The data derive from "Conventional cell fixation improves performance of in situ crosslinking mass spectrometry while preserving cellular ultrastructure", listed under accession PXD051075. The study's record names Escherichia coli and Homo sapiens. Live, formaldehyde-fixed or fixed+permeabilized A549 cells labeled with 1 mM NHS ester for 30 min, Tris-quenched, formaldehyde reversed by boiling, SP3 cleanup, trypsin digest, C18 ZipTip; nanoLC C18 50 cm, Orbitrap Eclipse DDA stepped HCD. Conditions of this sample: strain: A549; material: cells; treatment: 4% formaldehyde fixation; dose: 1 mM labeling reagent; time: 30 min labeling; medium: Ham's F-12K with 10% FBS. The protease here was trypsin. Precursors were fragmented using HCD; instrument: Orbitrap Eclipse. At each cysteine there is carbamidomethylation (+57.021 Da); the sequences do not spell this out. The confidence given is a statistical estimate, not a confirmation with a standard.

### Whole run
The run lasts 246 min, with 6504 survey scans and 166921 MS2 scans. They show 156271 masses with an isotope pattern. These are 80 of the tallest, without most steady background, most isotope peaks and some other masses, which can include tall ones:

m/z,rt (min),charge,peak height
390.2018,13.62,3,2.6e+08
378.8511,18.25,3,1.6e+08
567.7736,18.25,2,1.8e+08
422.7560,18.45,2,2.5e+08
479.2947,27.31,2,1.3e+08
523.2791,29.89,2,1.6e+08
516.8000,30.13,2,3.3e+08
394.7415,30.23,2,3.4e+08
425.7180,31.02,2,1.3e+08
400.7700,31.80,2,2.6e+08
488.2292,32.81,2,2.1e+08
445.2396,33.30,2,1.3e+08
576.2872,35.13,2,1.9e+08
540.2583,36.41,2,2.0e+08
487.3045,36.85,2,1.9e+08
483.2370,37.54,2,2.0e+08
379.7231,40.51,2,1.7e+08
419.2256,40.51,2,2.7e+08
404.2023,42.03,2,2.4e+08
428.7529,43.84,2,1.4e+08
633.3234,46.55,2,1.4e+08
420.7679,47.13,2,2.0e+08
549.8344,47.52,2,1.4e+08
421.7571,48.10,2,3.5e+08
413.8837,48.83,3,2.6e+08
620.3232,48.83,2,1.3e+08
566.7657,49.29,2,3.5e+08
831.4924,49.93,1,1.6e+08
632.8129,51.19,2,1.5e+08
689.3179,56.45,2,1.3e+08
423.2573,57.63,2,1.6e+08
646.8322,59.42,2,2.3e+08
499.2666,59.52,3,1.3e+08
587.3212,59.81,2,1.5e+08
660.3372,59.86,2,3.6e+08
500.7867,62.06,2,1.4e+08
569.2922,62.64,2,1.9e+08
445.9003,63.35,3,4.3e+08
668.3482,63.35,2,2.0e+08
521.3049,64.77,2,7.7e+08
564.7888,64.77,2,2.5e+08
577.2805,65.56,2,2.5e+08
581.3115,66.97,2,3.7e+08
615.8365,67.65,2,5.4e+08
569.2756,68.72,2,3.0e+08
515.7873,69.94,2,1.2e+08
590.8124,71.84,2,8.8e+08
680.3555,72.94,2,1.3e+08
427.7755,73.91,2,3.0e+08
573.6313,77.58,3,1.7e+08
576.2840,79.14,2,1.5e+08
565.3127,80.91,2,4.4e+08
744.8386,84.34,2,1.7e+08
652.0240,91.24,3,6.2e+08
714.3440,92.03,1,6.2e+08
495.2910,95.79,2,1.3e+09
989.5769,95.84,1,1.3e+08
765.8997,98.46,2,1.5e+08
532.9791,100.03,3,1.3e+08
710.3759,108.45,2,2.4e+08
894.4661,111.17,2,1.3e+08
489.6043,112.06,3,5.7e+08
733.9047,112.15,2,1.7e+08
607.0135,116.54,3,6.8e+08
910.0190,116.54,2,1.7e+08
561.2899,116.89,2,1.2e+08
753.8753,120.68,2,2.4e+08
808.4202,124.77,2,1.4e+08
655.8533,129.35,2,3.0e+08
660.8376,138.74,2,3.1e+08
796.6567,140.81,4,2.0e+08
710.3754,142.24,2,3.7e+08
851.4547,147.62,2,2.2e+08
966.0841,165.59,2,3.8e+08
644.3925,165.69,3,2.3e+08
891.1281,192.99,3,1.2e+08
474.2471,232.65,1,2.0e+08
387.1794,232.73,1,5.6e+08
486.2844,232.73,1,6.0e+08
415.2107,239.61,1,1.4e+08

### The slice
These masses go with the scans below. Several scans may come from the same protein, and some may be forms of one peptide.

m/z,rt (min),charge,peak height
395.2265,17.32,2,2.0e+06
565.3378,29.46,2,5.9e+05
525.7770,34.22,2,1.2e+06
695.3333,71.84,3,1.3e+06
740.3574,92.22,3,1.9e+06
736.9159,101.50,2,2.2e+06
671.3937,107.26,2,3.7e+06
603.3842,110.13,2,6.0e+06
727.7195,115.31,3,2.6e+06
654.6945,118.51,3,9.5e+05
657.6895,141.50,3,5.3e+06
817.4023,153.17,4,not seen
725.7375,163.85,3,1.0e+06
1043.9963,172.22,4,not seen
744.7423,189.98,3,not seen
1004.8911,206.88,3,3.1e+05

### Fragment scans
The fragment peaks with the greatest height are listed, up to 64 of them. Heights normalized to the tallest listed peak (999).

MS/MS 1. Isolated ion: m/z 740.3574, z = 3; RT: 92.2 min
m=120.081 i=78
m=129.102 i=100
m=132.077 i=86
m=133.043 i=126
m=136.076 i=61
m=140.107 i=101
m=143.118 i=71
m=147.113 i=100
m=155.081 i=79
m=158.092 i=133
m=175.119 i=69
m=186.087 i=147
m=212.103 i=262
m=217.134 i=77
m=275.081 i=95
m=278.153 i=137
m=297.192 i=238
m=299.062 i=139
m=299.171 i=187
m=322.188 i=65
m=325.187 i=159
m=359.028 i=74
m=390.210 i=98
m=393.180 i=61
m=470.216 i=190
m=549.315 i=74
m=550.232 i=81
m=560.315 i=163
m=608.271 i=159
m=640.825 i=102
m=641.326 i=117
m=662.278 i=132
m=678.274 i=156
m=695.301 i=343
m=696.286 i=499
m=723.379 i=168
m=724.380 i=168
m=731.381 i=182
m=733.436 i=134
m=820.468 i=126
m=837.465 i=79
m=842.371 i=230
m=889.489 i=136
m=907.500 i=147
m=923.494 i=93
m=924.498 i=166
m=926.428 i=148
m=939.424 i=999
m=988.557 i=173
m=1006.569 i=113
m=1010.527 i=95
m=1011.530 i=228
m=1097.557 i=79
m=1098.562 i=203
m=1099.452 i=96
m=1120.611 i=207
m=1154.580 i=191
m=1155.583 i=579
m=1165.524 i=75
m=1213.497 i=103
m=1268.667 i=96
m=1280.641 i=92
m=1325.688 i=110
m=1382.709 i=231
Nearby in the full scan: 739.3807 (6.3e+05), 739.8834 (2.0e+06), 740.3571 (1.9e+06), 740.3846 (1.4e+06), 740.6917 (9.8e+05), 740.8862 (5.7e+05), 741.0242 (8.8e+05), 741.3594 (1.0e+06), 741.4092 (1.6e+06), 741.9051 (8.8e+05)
Rank 1: NALIHK(+56.03)SSVNCPFSSQDMK - high, 90%
Annotated peaks:
- y_1, 147.11
- y_2, 278.15
- y_3, 393.18
- y_5, 608.27
- y_6, 695.30
- y_7, 842.37
- y_8, 939.42
- y_8²⁺, 470.22
- y_9, 1099.45
- y_9²⁺, 550.23
- y_10, 1213.50
- b_2, 186.09
- b_3, 299.17
- b_5, 549.32
- b_6, 733.44
- b_7, 820.47
- b_8, 907.50
- b_9, 1006.57
- b_10, 1120.61
- b_11, 1280.64
- b_11²⁺, 640.83
- y_1-H2O, 129.10
- y_6-NH3, 678.27
- b_8-H2O, 889.49
- b_9-H2O, 988.56
- a_2, 158.09
- int NC, 275.08
- int HK(+56.03), 322.19
- int PFSSQD, 662.28
- imm(F), 120.08
- imm(C(cam)), 133.04
- b_11²⁺ 13C, 641.33

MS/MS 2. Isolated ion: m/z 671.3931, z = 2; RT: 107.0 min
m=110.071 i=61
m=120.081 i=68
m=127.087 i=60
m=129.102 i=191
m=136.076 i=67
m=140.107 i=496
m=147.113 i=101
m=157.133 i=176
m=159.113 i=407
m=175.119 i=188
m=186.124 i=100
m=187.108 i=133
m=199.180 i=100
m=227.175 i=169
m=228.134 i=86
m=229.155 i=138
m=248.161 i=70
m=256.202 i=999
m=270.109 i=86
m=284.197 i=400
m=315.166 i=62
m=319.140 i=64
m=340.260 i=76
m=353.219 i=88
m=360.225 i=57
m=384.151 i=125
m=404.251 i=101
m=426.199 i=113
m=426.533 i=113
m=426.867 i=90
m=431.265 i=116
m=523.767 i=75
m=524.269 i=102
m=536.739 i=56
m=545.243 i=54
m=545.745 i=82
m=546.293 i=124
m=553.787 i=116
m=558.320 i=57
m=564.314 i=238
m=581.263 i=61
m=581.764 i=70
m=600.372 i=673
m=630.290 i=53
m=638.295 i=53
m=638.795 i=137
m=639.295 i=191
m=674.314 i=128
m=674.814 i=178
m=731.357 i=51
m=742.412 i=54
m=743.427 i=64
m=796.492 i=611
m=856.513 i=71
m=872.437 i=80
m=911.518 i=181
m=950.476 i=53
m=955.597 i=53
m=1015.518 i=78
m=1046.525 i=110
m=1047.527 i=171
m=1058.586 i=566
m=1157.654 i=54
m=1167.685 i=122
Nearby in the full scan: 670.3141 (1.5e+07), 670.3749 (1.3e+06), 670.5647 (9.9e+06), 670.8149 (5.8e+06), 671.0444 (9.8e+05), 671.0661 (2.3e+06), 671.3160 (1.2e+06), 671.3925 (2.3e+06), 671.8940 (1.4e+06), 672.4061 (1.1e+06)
Rank 1: K(+56.03)VFDPVPVGVTK - high, 90%
Annotated peaks:
- y_1, 147.11
- y_2, 248.16
- y_4, 404.25
- y_6, 600.37
- y_8, 796.49
- y_9, 911.52
- y_10, 1058.59
- y_11, 1157.65
- b_2, 284.20
- b_3, 431.27
- b_4, 546.29
- b_6, 742.41
- y_1-H2O, 129.10
- a_1, 157.13
- a_2, 256.20
- int VPVG, 353.22
- imm(F), 120.08

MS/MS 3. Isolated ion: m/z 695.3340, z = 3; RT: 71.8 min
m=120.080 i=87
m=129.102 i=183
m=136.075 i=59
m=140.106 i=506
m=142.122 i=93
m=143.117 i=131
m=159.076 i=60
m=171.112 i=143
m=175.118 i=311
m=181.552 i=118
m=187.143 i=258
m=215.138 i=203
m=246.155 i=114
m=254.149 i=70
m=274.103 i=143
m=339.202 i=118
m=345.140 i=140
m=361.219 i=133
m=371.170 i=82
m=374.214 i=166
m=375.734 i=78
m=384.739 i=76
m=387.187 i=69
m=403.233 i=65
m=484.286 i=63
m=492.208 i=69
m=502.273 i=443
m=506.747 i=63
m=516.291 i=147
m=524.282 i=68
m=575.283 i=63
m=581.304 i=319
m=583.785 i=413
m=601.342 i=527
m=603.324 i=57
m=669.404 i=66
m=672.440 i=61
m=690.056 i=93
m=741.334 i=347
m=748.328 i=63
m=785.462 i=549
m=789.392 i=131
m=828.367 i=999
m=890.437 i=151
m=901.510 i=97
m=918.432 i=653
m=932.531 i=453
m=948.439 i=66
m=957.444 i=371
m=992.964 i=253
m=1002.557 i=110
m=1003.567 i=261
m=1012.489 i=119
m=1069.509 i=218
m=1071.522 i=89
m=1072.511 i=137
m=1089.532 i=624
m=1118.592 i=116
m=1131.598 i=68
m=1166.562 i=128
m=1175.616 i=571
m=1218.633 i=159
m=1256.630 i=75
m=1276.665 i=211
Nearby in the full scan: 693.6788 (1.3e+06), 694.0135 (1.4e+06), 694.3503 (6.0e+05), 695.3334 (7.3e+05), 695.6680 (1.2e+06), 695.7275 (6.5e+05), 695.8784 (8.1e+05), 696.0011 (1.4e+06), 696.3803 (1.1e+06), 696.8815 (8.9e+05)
Rank 1: VAFERGEEPGK(+56.03)SCGYSVR - high, 90%
Annotated peaks:
- y_1, 175.12
- y_3, 361.22
- y_4, 524.28
- y_5, 581.30
- y_6, 741.33
- y_6²⁺, 371.17
- y_7, 828.37
- y_8, 1012.49
- y_8²⁺, 506.75
- y_9, 1069.51
- y_10, 1166.56
- y_10²⁺, 583.79
- y_16²⁺, 957.44
- y_17²⁺, 992.96
- b_2, 171.11
- b_5, 603.32
- b_7, 789.39
- b_8, 918.43
- b_10, 1072.51
- b_11, 1256.63
- y_16-H2O²⁺, 948.44
- a_2, 143.12
- a_8, 890.44
- int PGK(+56.03), 339.20
- imm(F), 120.08
- imm(Y), 136.08

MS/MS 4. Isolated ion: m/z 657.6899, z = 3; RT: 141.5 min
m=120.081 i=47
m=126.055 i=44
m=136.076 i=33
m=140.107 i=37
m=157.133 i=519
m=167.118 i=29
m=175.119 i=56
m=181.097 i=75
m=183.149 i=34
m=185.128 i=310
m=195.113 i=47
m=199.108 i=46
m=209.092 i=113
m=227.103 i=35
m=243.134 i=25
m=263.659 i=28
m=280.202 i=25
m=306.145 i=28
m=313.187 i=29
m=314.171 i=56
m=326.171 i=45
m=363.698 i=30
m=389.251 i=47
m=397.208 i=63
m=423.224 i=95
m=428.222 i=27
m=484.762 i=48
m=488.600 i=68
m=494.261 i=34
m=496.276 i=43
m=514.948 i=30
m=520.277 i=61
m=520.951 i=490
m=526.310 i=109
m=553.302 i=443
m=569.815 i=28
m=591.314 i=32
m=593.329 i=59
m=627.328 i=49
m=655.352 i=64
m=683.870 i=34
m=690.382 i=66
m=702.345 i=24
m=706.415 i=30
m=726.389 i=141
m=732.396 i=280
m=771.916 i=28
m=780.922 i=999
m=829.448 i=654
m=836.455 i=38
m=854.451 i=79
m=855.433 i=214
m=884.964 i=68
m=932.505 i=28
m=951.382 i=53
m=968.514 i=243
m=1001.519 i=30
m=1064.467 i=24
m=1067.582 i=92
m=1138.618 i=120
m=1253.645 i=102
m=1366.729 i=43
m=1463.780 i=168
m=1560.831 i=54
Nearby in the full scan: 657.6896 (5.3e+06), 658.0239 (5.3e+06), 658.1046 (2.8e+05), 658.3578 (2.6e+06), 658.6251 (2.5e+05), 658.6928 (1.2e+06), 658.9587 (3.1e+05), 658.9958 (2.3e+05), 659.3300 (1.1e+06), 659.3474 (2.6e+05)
Rank 1: AIEPPPLDAVIEAEHTLR - very high, 99%
Annotated peaks:
- y_1, 175.12
- y_3, 389.25
- y_4, 526.31
- y_4²⁺, 263.66
- y_5, 655.35
- y_6, 726.39
- y_6²⁺, 363.70
- y_7, 855.43
- y_7²⁺, 428.22
- y_8, 968.51
- y_8²⁺, 484.76
- y_9, 1067.58
- y_10, 1138.62
- y_10²⁺, 569.82
- y_11, 1253.65
- y_11²⁺, 627.33
- y_12, 1366.73
- y_12²⁺, 683.87
- y_13, 1463.78
- y_13²⁺, 732.40
- y_14, 1560.83
- y_14²⁺, 780.92
- y_15²⁺, 829.45
- y_15³⁺, 553.30
- b_2, 185.13
- b_3, 314.17
- y_14-H2O²⁺, 771.92
- y_16-H2O²⁺, 884.96
- b_2-H2O, 167.12
- a_2, 157.13
- int PP, 195.11
- int EP-CO, 199.11
- int EP-H2O, 209.09
- int EP, 227.10
- int IE, 243.13
- int PLD, 326.17
- int PLDA, 397.21
- int PPLD, 423.22
- int PPLDA, 494.26
- int PLDAV, 496.28
- int PPPLD, 520.28
- int PPPLDA, 591.31
- int PPLDAV, 593.33

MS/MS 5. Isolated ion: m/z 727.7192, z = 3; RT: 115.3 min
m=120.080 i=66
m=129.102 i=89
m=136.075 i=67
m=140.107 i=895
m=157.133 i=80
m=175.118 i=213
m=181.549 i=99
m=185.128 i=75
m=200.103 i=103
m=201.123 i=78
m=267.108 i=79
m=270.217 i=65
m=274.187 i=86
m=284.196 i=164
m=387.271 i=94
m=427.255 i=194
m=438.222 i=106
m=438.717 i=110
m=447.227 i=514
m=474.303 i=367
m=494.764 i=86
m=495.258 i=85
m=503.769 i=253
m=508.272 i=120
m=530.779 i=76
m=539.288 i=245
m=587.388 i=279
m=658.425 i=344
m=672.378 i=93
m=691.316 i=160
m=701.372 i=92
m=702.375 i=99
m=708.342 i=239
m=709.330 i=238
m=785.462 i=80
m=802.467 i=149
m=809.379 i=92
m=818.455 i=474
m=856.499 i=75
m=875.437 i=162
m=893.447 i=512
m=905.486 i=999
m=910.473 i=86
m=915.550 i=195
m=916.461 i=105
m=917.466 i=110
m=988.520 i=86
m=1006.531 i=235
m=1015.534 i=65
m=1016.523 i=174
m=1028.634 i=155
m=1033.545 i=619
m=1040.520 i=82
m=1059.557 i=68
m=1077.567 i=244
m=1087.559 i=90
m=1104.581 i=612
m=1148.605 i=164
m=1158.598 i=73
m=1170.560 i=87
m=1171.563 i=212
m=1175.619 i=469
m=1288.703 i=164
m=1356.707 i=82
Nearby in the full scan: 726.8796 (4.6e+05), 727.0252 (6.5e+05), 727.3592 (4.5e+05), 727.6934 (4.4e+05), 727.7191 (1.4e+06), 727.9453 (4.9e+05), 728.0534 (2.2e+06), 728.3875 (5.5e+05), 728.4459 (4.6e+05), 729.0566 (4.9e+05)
Rank 1: EHGSNK(+56.03)K(+56.03)LAAQSCALSLVR - high, 90%
Annotated peaks:
- y_1, 175.12
- y_2, 274.19
- y_3, 387.27
- y_4, 474.30
- y_5, 587.39
- y_6, 658.43
- y_7, 818.46
- y_8, 905.49
- y_9, 1033.55
- y_10, 1104.58
- y_11, 1175.62
- y_12, 1288.70
- b_2, 267.11
- b_6, 709.33
- b_7, 893.45
- b_7²⁺, 447.23
- b_8, 1006.53
- b_8²⁺, 503.77
- b_9, 1077.57
- b_9²⁺, 539.29
- b_10, 1148.61
- y_9-H2O, 1015.53
- y_9-NH3, 1016.52
- y_9-H2O²⁺, 508.27
- y_10-NH3, 1087.56
- y_11-NH3, 1158.60
- b_6-H2O, 691.32
- b_7-H2O, 875.44
- b_7-H2O²⁺, 438.22
- b_7-NH3²⁺, 438.72
- b_8-H2O, 988.52
- b_8-H2O²⁺, 494.76
- b_8-NH3²⁺, 495.26
- b_9-H2O, 1059.56
- b_9-NH3²⁺, 530.78
- int LA-CO, 157.13
- int LA, 185.13
- int AQ, 200.10
- int LS, 201.12

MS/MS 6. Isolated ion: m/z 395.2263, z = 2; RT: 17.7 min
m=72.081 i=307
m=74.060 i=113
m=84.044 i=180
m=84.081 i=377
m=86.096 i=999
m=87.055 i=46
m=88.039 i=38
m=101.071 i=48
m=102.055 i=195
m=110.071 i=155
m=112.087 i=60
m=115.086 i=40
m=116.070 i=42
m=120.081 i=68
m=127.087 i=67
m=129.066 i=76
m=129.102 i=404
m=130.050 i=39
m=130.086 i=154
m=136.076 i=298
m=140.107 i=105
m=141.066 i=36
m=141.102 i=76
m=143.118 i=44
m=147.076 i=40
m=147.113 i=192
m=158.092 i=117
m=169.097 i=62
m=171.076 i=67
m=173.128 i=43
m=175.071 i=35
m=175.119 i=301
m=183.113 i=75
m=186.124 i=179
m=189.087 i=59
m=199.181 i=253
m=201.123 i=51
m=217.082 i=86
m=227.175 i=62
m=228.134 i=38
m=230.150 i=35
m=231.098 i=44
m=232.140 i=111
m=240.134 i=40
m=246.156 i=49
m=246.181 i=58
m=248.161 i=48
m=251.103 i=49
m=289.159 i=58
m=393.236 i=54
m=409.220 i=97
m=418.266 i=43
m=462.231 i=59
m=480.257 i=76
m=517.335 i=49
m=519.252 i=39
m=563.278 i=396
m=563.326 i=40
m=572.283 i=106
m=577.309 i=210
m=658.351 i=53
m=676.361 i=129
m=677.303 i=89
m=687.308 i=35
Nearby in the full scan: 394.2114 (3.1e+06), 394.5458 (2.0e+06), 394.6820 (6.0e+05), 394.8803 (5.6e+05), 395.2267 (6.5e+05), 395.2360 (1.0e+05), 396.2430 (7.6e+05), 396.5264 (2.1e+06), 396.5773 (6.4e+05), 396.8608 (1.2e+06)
Rank 1: ILTTEGR - very high, 98%
Annotated peaks:
- y_1, 175.12
- y_2, 232.14
- y_4, 462.23
- y_5, 563.28
- y_6, 676.36
- b_2, 227.18
- y_1-NH3, 158.09
- y_6-H2O, 658.35
- a_2, 199.18
- imm(T), 74.06
- imm(E-H2O), 84.04
- imm(L/I), 86.10
- imm(E), 102.06
- imm(R-NH3), 112.09

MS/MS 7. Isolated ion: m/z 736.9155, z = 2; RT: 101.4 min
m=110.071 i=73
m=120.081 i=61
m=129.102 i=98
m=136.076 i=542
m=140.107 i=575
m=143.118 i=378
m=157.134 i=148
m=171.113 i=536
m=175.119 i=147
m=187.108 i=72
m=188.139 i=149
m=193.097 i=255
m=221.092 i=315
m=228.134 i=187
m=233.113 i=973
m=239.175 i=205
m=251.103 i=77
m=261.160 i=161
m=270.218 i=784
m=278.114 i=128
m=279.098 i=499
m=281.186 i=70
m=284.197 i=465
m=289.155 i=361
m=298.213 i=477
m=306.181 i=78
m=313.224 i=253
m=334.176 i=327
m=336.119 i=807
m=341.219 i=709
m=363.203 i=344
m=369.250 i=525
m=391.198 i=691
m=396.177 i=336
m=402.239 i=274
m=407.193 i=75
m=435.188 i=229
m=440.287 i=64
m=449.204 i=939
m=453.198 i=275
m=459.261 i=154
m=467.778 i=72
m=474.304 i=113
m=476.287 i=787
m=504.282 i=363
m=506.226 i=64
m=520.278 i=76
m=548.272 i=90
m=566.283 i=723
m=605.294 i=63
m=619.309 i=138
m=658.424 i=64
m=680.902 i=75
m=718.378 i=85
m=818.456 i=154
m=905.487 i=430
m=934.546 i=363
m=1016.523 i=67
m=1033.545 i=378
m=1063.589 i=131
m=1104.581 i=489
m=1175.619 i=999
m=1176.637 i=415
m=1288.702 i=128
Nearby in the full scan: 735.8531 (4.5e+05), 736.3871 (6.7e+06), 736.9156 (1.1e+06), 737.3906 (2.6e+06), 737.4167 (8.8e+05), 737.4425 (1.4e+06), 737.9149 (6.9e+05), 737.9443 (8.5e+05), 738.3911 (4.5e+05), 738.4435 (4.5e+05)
Relative to scan 5, the neutral mass is about 708.32 Da lighter. The peaks in common include scan 5's y_4, y_6, y_7, y_8, y_9, y_10, y_11 and y_12. Moved by the same mass: scan 5's b_8 to 298.21 (b_2 here), b_9 to 369.25 (b_3 here), b_10 to 440.29 (b_4 here).
Rank 1: K(+56.03)LAAQSCALSLVR - high, 85%
Annotated peaks:
- y_1, 175.12
- y_4, 474.30
- y_6, 658.42
- y_7, 818.46
- y_8, 905.49
- y_9, 1033.55
- y_10, 1104.58
- y_11, 1175.62
- y_12, 1288.70
- b_2, 298.21
- b_3, 369.25
- b_4, 440.29
- y_9-NH3, 1016.52
- b_2-NH3, 281.19
- a_1, 157.13
- a_2, 270.22

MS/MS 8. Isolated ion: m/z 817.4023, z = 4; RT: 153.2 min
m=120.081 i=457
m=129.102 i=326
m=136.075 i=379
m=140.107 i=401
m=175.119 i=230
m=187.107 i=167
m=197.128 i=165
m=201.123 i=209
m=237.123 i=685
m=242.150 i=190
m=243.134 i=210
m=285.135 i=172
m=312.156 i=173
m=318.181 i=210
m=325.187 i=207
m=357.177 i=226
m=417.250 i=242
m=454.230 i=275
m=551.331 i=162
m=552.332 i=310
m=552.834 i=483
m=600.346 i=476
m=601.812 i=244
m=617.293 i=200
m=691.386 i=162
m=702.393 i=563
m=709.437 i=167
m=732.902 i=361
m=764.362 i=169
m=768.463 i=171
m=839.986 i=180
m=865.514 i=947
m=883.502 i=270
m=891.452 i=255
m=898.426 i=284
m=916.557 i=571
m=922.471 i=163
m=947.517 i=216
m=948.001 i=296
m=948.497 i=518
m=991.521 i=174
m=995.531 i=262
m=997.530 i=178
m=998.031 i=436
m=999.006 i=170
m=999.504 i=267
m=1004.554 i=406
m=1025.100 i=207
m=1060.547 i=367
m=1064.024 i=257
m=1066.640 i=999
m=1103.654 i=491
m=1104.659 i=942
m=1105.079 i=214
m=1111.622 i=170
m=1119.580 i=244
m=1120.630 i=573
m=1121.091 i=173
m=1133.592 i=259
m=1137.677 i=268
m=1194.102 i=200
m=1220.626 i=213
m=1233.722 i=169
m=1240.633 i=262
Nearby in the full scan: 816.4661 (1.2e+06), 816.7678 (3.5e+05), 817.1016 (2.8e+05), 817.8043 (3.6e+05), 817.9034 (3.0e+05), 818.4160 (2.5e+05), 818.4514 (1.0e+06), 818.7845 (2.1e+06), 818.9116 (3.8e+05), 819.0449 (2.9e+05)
Rank 1: TYPVQEYFLEDCIQMTHFVPPPKDK(+56.03)K - very low, 25%; TYPVQEYFLEDCIQMTHFVPPPK(+56.03)DKK - very low, 10%
Annotated peaks (best match):
- y_6, 768.46
- y_7, 865.51
- y_16²⁺, 999.01
- y_1-H2O, 129.10
- a_2, 237.12
- imm(F), 120.08
- imm(Y), 136.08
- y_16²⁺ 13C, 999.50

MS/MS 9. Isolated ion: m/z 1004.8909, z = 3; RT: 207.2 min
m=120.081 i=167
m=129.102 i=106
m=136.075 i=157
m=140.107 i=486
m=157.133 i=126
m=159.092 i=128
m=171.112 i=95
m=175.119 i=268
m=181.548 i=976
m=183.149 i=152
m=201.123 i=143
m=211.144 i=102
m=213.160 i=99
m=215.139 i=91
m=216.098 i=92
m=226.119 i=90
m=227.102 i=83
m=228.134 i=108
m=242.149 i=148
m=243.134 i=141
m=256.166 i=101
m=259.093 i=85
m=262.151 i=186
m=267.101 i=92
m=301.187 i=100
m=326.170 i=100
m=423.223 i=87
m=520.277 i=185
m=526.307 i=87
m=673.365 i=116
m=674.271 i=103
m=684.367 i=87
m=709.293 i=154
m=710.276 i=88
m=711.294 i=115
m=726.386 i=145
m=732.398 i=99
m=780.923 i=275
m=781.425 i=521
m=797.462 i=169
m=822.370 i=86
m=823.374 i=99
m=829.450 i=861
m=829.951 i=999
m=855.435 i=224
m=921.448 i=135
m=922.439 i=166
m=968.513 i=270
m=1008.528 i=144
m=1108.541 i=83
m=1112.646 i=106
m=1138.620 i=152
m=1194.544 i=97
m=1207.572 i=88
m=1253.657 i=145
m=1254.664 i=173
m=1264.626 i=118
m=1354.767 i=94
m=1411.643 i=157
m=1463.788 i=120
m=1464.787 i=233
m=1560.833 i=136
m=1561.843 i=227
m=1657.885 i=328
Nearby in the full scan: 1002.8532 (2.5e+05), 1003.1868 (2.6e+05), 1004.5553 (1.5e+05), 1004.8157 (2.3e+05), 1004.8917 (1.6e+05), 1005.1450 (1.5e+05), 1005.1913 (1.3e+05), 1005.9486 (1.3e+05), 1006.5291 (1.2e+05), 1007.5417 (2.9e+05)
Rank 1: LGGIGQFLAK(+56.03)AIEPPPLDAVIEAEHTLR via the M+1 peak - high, 90%
Annotated peaks:
- y_1, 175.12
- y_6, 726.39
- y_7, 855.44
- y_8, 968.51
- y_10, 1138.62
- y_11, 1253.66
- y_13, 1463.79
- y_13²⁺, 732.40
- y_14, 1560.83
- y_14²⁺, 780.92
- y_15, 1657.89
- y_15²⁺, 829.45
- b_2, 171.11
- b_3, 228.13
- b_7, 673.37
- b_11, 1112.65
- b_13, 1354.77
- int PLD, 326.17
- int PPLD, 423.22
- int PPPLD, 520.28
- imm(F), 120.08
- y_14²⁺ 13C, 781.43
- y_15²⁺ 13C, 829.95
- y_11 13C, 1254.66
- y_13 13C, 1464.79
- y_14 13C, 1561.84

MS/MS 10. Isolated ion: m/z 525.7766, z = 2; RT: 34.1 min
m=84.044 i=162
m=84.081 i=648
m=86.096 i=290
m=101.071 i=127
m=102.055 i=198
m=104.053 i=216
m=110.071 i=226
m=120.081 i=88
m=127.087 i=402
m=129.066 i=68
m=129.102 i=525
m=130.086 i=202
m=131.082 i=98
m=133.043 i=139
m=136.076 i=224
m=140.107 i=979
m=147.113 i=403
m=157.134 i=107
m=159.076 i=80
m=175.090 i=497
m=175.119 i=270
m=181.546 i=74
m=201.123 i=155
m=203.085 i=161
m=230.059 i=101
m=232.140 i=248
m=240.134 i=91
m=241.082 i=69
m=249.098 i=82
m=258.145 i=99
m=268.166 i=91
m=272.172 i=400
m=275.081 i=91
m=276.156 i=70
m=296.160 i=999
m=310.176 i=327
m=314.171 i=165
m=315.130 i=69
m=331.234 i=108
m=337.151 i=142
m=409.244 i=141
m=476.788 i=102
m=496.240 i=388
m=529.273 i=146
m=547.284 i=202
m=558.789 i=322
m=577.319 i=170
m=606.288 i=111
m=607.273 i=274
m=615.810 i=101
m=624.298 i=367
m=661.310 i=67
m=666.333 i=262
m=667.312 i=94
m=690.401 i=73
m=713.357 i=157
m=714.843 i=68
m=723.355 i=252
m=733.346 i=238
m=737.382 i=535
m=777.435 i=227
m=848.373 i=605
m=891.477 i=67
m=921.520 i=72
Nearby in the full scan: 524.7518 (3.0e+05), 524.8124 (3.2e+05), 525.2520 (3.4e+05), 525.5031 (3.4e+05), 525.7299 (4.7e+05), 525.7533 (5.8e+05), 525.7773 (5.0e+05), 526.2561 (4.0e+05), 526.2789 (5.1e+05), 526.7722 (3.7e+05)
Rank 1: EK(+56.03)IQGEYK - high, 90%
Annotated peaks:
- y_1, 147.11
- y_2, 310.18
- y_4, 496.24
- y_5, 624.30
- y_6, 737.38
- b_2, 314.17
- y_1-H2O, 129.10
- y_1-NH3, 130.09
- y_5-H2O, 606.29
- y_5-NH3, 607.27
- b_2-H2O, 296.16
- b_3-H2O, 409.24
- a_1, 102.06
- int QGE, 315.13
- imm(E-H2O), 84.04
- imm(K-NH3), 84.08
- imm(L/I), 86.10
- imm(Q), 101.07
- imm(Y), 136.08

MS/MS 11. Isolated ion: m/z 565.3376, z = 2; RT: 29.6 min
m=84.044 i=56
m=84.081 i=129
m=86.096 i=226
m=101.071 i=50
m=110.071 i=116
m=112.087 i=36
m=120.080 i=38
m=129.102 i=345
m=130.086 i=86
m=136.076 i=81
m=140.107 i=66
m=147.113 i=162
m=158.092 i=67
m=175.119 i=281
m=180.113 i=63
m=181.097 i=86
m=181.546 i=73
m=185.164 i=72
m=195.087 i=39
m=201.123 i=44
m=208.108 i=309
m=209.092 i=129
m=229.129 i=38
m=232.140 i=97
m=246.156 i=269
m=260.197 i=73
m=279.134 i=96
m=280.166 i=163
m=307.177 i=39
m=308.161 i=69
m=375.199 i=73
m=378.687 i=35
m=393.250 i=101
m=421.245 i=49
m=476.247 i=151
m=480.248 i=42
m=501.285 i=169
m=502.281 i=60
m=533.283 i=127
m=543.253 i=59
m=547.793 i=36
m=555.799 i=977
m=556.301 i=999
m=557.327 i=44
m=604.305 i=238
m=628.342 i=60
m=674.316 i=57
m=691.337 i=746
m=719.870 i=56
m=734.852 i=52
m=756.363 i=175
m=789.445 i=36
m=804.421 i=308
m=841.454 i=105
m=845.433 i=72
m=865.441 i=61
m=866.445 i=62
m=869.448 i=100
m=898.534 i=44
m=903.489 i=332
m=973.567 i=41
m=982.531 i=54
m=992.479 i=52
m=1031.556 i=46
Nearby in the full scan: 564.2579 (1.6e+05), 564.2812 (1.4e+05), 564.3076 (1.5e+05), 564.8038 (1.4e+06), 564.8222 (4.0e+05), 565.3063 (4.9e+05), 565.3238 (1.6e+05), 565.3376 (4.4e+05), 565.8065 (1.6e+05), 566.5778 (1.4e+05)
Rank 1: RK(+56.03)ILTTEGR - low, 40%
Annotated peaks:
- y_1, 175.12
- y_2, 232.14
- y_7, 789.45
- y_8, 973.57
- b_7, 898.53
- y_1-NH3, 158.09
- imm(E-H2O), 84.04
- imm(L/I), 86.10
- imm(R-NH3), 112.09

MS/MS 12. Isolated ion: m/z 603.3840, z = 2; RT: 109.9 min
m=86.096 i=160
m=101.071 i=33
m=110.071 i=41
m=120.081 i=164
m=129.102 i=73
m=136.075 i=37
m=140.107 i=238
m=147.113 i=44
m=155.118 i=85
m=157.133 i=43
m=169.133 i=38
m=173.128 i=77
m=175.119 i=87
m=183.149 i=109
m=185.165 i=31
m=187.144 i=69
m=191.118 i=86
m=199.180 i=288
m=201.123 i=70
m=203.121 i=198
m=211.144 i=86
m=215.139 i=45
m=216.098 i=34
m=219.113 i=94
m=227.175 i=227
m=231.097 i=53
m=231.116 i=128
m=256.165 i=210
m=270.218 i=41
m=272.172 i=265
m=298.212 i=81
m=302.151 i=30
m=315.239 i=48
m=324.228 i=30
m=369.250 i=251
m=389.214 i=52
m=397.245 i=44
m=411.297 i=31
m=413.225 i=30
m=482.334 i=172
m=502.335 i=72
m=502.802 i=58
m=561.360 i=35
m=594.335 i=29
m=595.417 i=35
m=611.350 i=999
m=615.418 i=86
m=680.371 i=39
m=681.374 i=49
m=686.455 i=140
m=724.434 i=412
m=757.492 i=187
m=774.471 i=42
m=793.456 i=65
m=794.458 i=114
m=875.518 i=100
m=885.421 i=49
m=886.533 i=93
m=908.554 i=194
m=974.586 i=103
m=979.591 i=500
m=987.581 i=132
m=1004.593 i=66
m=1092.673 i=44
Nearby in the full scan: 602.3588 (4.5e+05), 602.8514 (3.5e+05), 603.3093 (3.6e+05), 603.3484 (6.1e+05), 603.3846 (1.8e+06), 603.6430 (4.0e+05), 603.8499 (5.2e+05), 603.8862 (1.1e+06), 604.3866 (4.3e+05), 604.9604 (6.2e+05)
Rank 1: ILAK(+56.03)LPIEPR - high, 90%
Annotated peaks:
- y_1, 175.12
- y_2, 272.17
- y_5, 611.35
- y_6, 724.43
- y_7, 908.55
- y_8, 979.59
- y_9, 1092.67
- b_2, 227.18
- b_3, 298.21
- b_4, 482.33
- b_5, 595.42
- a_2, 199.18
- a_3, 270.22
- int LP-CO, 183.15
- int LP, 211.14
- int AK(+56.03), 256.17
- int LPI, 324.23
- int LAK(+56.03), 369.25
- imm(L/I), 86.10

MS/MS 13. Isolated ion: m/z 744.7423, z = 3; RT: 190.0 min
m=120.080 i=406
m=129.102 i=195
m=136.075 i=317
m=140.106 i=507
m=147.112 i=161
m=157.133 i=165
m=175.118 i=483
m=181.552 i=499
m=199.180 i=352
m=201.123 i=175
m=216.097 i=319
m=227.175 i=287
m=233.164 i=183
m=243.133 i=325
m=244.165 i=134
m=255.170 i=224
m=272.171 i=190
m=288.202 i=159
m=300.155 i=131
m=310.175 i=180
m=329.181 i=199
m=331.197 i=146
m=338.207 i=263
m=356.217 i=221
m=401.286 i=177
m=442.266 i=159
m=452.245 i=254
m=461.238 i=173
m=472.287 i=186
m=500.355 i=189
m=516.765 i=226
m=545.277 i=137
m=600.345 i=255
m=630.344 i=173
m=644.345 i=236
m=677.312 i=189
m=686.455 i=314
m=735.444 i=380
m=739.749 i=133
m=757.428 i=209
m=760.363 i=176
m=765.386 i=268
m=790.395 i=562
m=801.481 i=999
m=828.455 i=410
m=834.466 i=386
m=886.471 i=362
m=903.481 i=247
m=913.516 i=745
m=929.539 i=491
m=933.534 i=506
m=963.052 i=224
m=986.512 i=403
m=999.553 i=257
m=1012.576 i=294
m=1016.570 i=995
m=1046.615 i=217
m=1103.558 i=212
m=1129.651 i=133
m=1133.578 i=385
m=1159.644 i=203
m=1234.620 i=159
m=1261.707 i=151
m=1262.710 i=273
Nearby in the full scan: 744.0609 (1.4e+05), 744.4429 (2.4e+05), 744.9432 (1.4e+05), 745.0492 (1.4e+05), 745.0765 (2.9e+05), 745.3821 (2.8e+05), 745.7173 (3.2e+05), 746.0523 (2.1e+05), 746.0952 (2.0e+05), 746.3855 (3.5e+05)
Rank 1: K(+56.03)FESEILEAISQN(+0.98)SVVIIR - low, 40%
Annotated peaks:
- y_1, 175.12
- y_2, 288.20
- y_3, 401.29
- y_4, 500.36
- y_6, 686.46
- y_7, 801.48
- y_8, 929.54
- y_9, 1016.57
- y_10, 1129.65
- b_3, 461.24
- b_5, 677.31
- b_6, 790.40
- b_7, 903.48
- b_7²⁺, 452.25
- b_8²⁺, 516.77
- b_9, 1103.56
- y_9-NH3, 999.55
- y_15-NH3²⁺, 834.47
- a_1, 157.13
- int IL-CO, 199.18
- int IS, 201.12
- int SQ, 216.10
- int IL, 227.18
- int EI, 243.13
- int ISQ, 329.18
- int EIL-H2O, 338.21
- int EIL, 356.22
- imm(F), 120.08

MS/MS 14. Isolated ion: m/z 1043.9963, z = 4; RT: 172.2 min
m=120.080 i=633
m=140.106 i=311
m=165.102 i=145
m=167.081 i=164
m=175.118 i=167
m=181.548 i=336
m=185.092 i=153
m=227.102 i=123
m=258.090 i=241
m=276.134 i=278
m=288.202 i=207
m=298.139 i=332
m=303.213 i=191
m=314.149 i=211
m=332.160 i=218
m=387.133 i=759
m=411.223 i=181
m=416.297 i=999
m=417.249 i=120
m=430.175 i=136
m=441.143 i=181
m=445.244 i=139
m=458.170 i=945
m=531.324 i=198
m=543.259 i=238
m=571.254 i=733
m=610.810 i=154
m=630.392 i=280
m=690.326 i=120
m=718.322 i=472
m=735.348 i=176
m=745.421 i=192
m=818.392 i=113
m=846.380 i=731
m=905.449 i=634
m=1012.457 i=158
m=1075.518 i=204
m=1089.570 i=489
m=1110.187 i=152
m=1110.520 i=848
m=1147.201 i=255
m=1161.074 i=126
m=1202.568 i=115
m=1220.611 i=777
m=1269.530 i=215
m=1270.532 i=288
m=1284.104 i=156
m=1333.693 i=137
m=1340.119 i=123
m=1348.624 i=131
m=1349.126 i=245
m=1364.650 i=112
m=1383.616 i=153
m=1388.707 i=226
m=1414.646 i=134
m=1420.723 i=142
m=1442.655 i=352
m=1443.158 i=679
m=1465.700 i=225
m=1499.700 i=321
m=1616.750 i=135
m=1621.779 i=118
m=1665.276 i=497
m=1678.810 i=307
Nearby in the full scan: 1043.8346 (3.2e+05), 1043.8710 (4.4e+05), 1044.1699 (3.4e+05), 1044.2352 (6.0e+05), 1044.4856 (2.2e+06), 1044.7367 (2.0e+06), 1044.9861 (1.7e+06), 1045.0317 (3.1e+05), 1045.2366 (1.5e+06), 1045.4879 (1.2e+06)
Rank 1: not identified

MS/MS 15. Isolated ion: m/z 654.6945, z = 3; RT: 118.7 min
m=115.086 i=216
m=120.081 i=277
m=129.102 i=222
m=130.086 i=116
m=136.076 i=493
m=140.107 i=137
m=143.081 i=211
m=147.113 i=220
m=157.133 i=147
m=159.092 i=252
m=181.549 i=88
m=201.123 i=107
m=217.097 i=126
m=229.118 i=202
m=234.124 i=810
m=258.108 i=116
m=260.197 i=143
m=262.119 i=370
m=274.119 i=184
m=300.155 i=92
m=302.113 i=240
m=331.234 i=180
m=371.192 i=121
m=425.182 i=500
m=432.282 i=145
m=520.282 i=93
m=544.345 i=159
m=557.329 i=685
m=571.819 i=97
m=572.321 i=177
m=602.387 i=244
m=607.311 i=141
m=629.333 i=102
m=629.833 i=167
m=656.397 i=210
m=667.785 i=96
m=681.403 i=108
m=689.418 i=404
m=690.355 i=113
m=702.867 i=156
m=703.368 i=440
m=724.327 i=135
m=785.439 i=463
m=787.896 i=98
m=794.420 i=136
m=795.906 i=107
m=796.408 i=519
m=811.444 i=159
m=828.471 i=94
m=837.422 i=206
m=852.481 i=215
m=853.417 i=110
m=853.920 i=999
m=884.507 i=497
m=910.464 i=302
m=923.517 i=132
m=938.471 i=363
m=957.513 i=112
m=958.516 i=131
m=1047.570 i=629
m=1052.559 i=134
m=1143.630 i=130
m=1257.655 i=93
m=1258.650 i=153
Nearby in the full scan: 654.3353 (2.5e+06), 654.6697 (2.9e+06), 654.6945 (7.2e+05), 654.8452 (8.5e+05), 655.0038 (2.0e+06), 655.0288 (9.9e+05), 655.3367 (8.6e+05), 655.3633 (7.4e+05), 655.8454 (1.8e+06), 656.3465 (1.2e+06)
Rank 1: QLYHLGVVEAYSGLTK(+56.03)K - high, 90%
Annotated peaks:
- y_1, 147.11
- y_2, 331.23
- y_3, 432.28
- y_5, 602.39
- y_6, 689.42
- y_7, 852.48
- y_8, 923.52
- y_9, 1052.56
- b_7, 811.44
- b_9²⁺, 520.28
- y_1-H2O, 129.10
- y_1-NH3, 130.09
- b_7-NH3, 794.42
- imm(Y), 136.08

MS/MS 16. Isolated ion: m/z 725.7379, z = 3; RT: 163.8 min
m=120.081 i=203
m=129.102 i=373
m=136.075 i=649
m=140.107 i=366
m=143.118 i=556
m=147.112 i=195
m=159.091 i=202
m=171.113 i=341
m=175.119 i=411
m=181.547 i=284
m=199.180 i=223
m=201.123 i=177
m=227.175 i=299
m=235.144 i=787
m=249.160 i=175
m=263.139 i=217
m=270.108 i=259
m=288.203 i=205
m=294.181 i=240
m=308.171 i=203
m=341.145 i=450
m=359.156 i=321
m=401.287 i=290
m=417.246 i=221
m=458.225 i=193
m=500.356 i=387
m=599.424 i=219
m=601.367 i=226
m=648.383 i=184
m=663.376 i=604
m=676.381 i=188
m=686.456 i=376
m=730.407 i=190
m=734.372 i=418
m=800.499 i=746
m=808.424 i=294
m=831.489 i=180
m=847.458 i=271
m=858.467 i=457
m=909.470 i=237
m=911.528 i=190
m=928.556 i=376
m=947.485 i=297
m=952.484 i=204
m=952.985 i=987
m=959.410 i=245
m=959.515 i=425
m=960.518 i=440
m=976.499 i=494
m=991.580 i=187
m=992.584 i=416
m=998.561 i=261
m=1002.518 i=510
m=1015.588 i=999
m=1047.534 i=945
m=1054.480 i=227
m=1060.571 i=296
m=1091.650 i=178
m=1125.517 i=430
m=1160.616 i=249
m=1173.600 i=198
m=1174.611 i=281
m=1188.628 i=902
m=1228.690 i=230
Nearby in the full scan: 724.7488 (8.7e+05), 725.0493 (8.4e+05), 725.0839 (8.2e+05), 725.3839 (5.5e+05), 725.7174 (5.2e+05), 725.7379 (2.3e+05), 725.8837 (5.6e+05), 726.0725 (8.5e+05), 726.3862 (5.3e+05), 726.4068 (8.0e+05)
Rank 1: KFESEILEAISQNSVVIIR - very high, 99%
Annotated peaks:
- y_1, 175.12
- y_2, 288.20
- y_3, 401.29
- y_4, 500.36
- y_5, 599.42
- y_6, 686.46
- y_7, 800.50
- y_8, 928.56
- y_9, 1015.59
- b_6, 734.37
- b_7, 847.46
- b_8, 976.50
- b_9, 1047.53
- b_10, 1160.62
- y_8-NH3, 911.53
- y_9-NH3, 998.56
- imm(F), 120.08
Apparently also in the isolation window: GLVSSDELAKDVTGAEALLER/3 at m/z 725.05, with b_2 171.11, y_3 417.25, y_5 601.37, y_6 730.41, y_8 858.47, y_9 959.52

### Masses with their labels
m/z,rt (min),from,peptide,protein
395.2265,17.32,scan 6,ILTTEGR,DHX9
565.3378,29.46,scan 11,RK(+56.03)ILTTEGR (only a guess),"DHX9, if the peptide is right"
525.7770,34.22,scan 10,EK(+56.03)IQGEYK,DHX9
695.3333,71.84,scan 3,VAFERGEEPGK(+56.03)SCGYSVR,DHX9
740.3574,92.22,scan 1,NALIHK(+56.03)SSVNCPFSSQDMK,DHX9
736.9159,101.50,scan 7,K(+56.03)LAAQSCALSLVR,DHX9
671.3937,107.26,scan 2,K(+56.03)VFDPVPVGVTK,DHX9
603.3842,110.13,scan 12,ILAK(+56.03)LPIEPR,DHX9
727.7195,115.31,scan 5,EHGSNK(+56.03)K(+56.03)LAAQSCALSLVR,DHX9
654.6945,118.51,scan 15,QLYHLGVVEAYSGLTK(+56.03)K,DHX9
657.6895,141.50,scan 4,AIEPPPLDAVIEAEHTLR,DHX9
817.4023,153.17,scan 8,TYPVQEYFLEDCIQMTHFVPPPKDK(+56.03)K (only a guess),"DHX9, if the peptide is right"
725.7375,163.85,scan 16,KFESEILEAISQNSVVIIR,DHX9
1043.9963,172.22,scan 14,unlabelled,-
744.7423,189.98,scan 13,K(+56.03)FESEILEAISQN(+0.98)SVVIIR (only a guess),"DHX9, if the peptide is right"
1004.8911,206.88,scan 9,LGGIGQFLAK(+56.03)AIEPPPLDAVIEAEHTLR via the M+1 peak,DHX9

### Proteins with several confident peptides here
- Scans 1, 2, 3, 4, 5, 6, 7, 9, 10, 12, 15 and 16: 12 peptides of ATP-dependent RNA helicase A (DHX9, Q08211). These scans cover residues 192-199, 230-265, 392-410, 457-474, 697-708, 810-837, 854-863 and 1012-1037 of its 1270 residues. Scans 8, 11 and 13 may belong here too.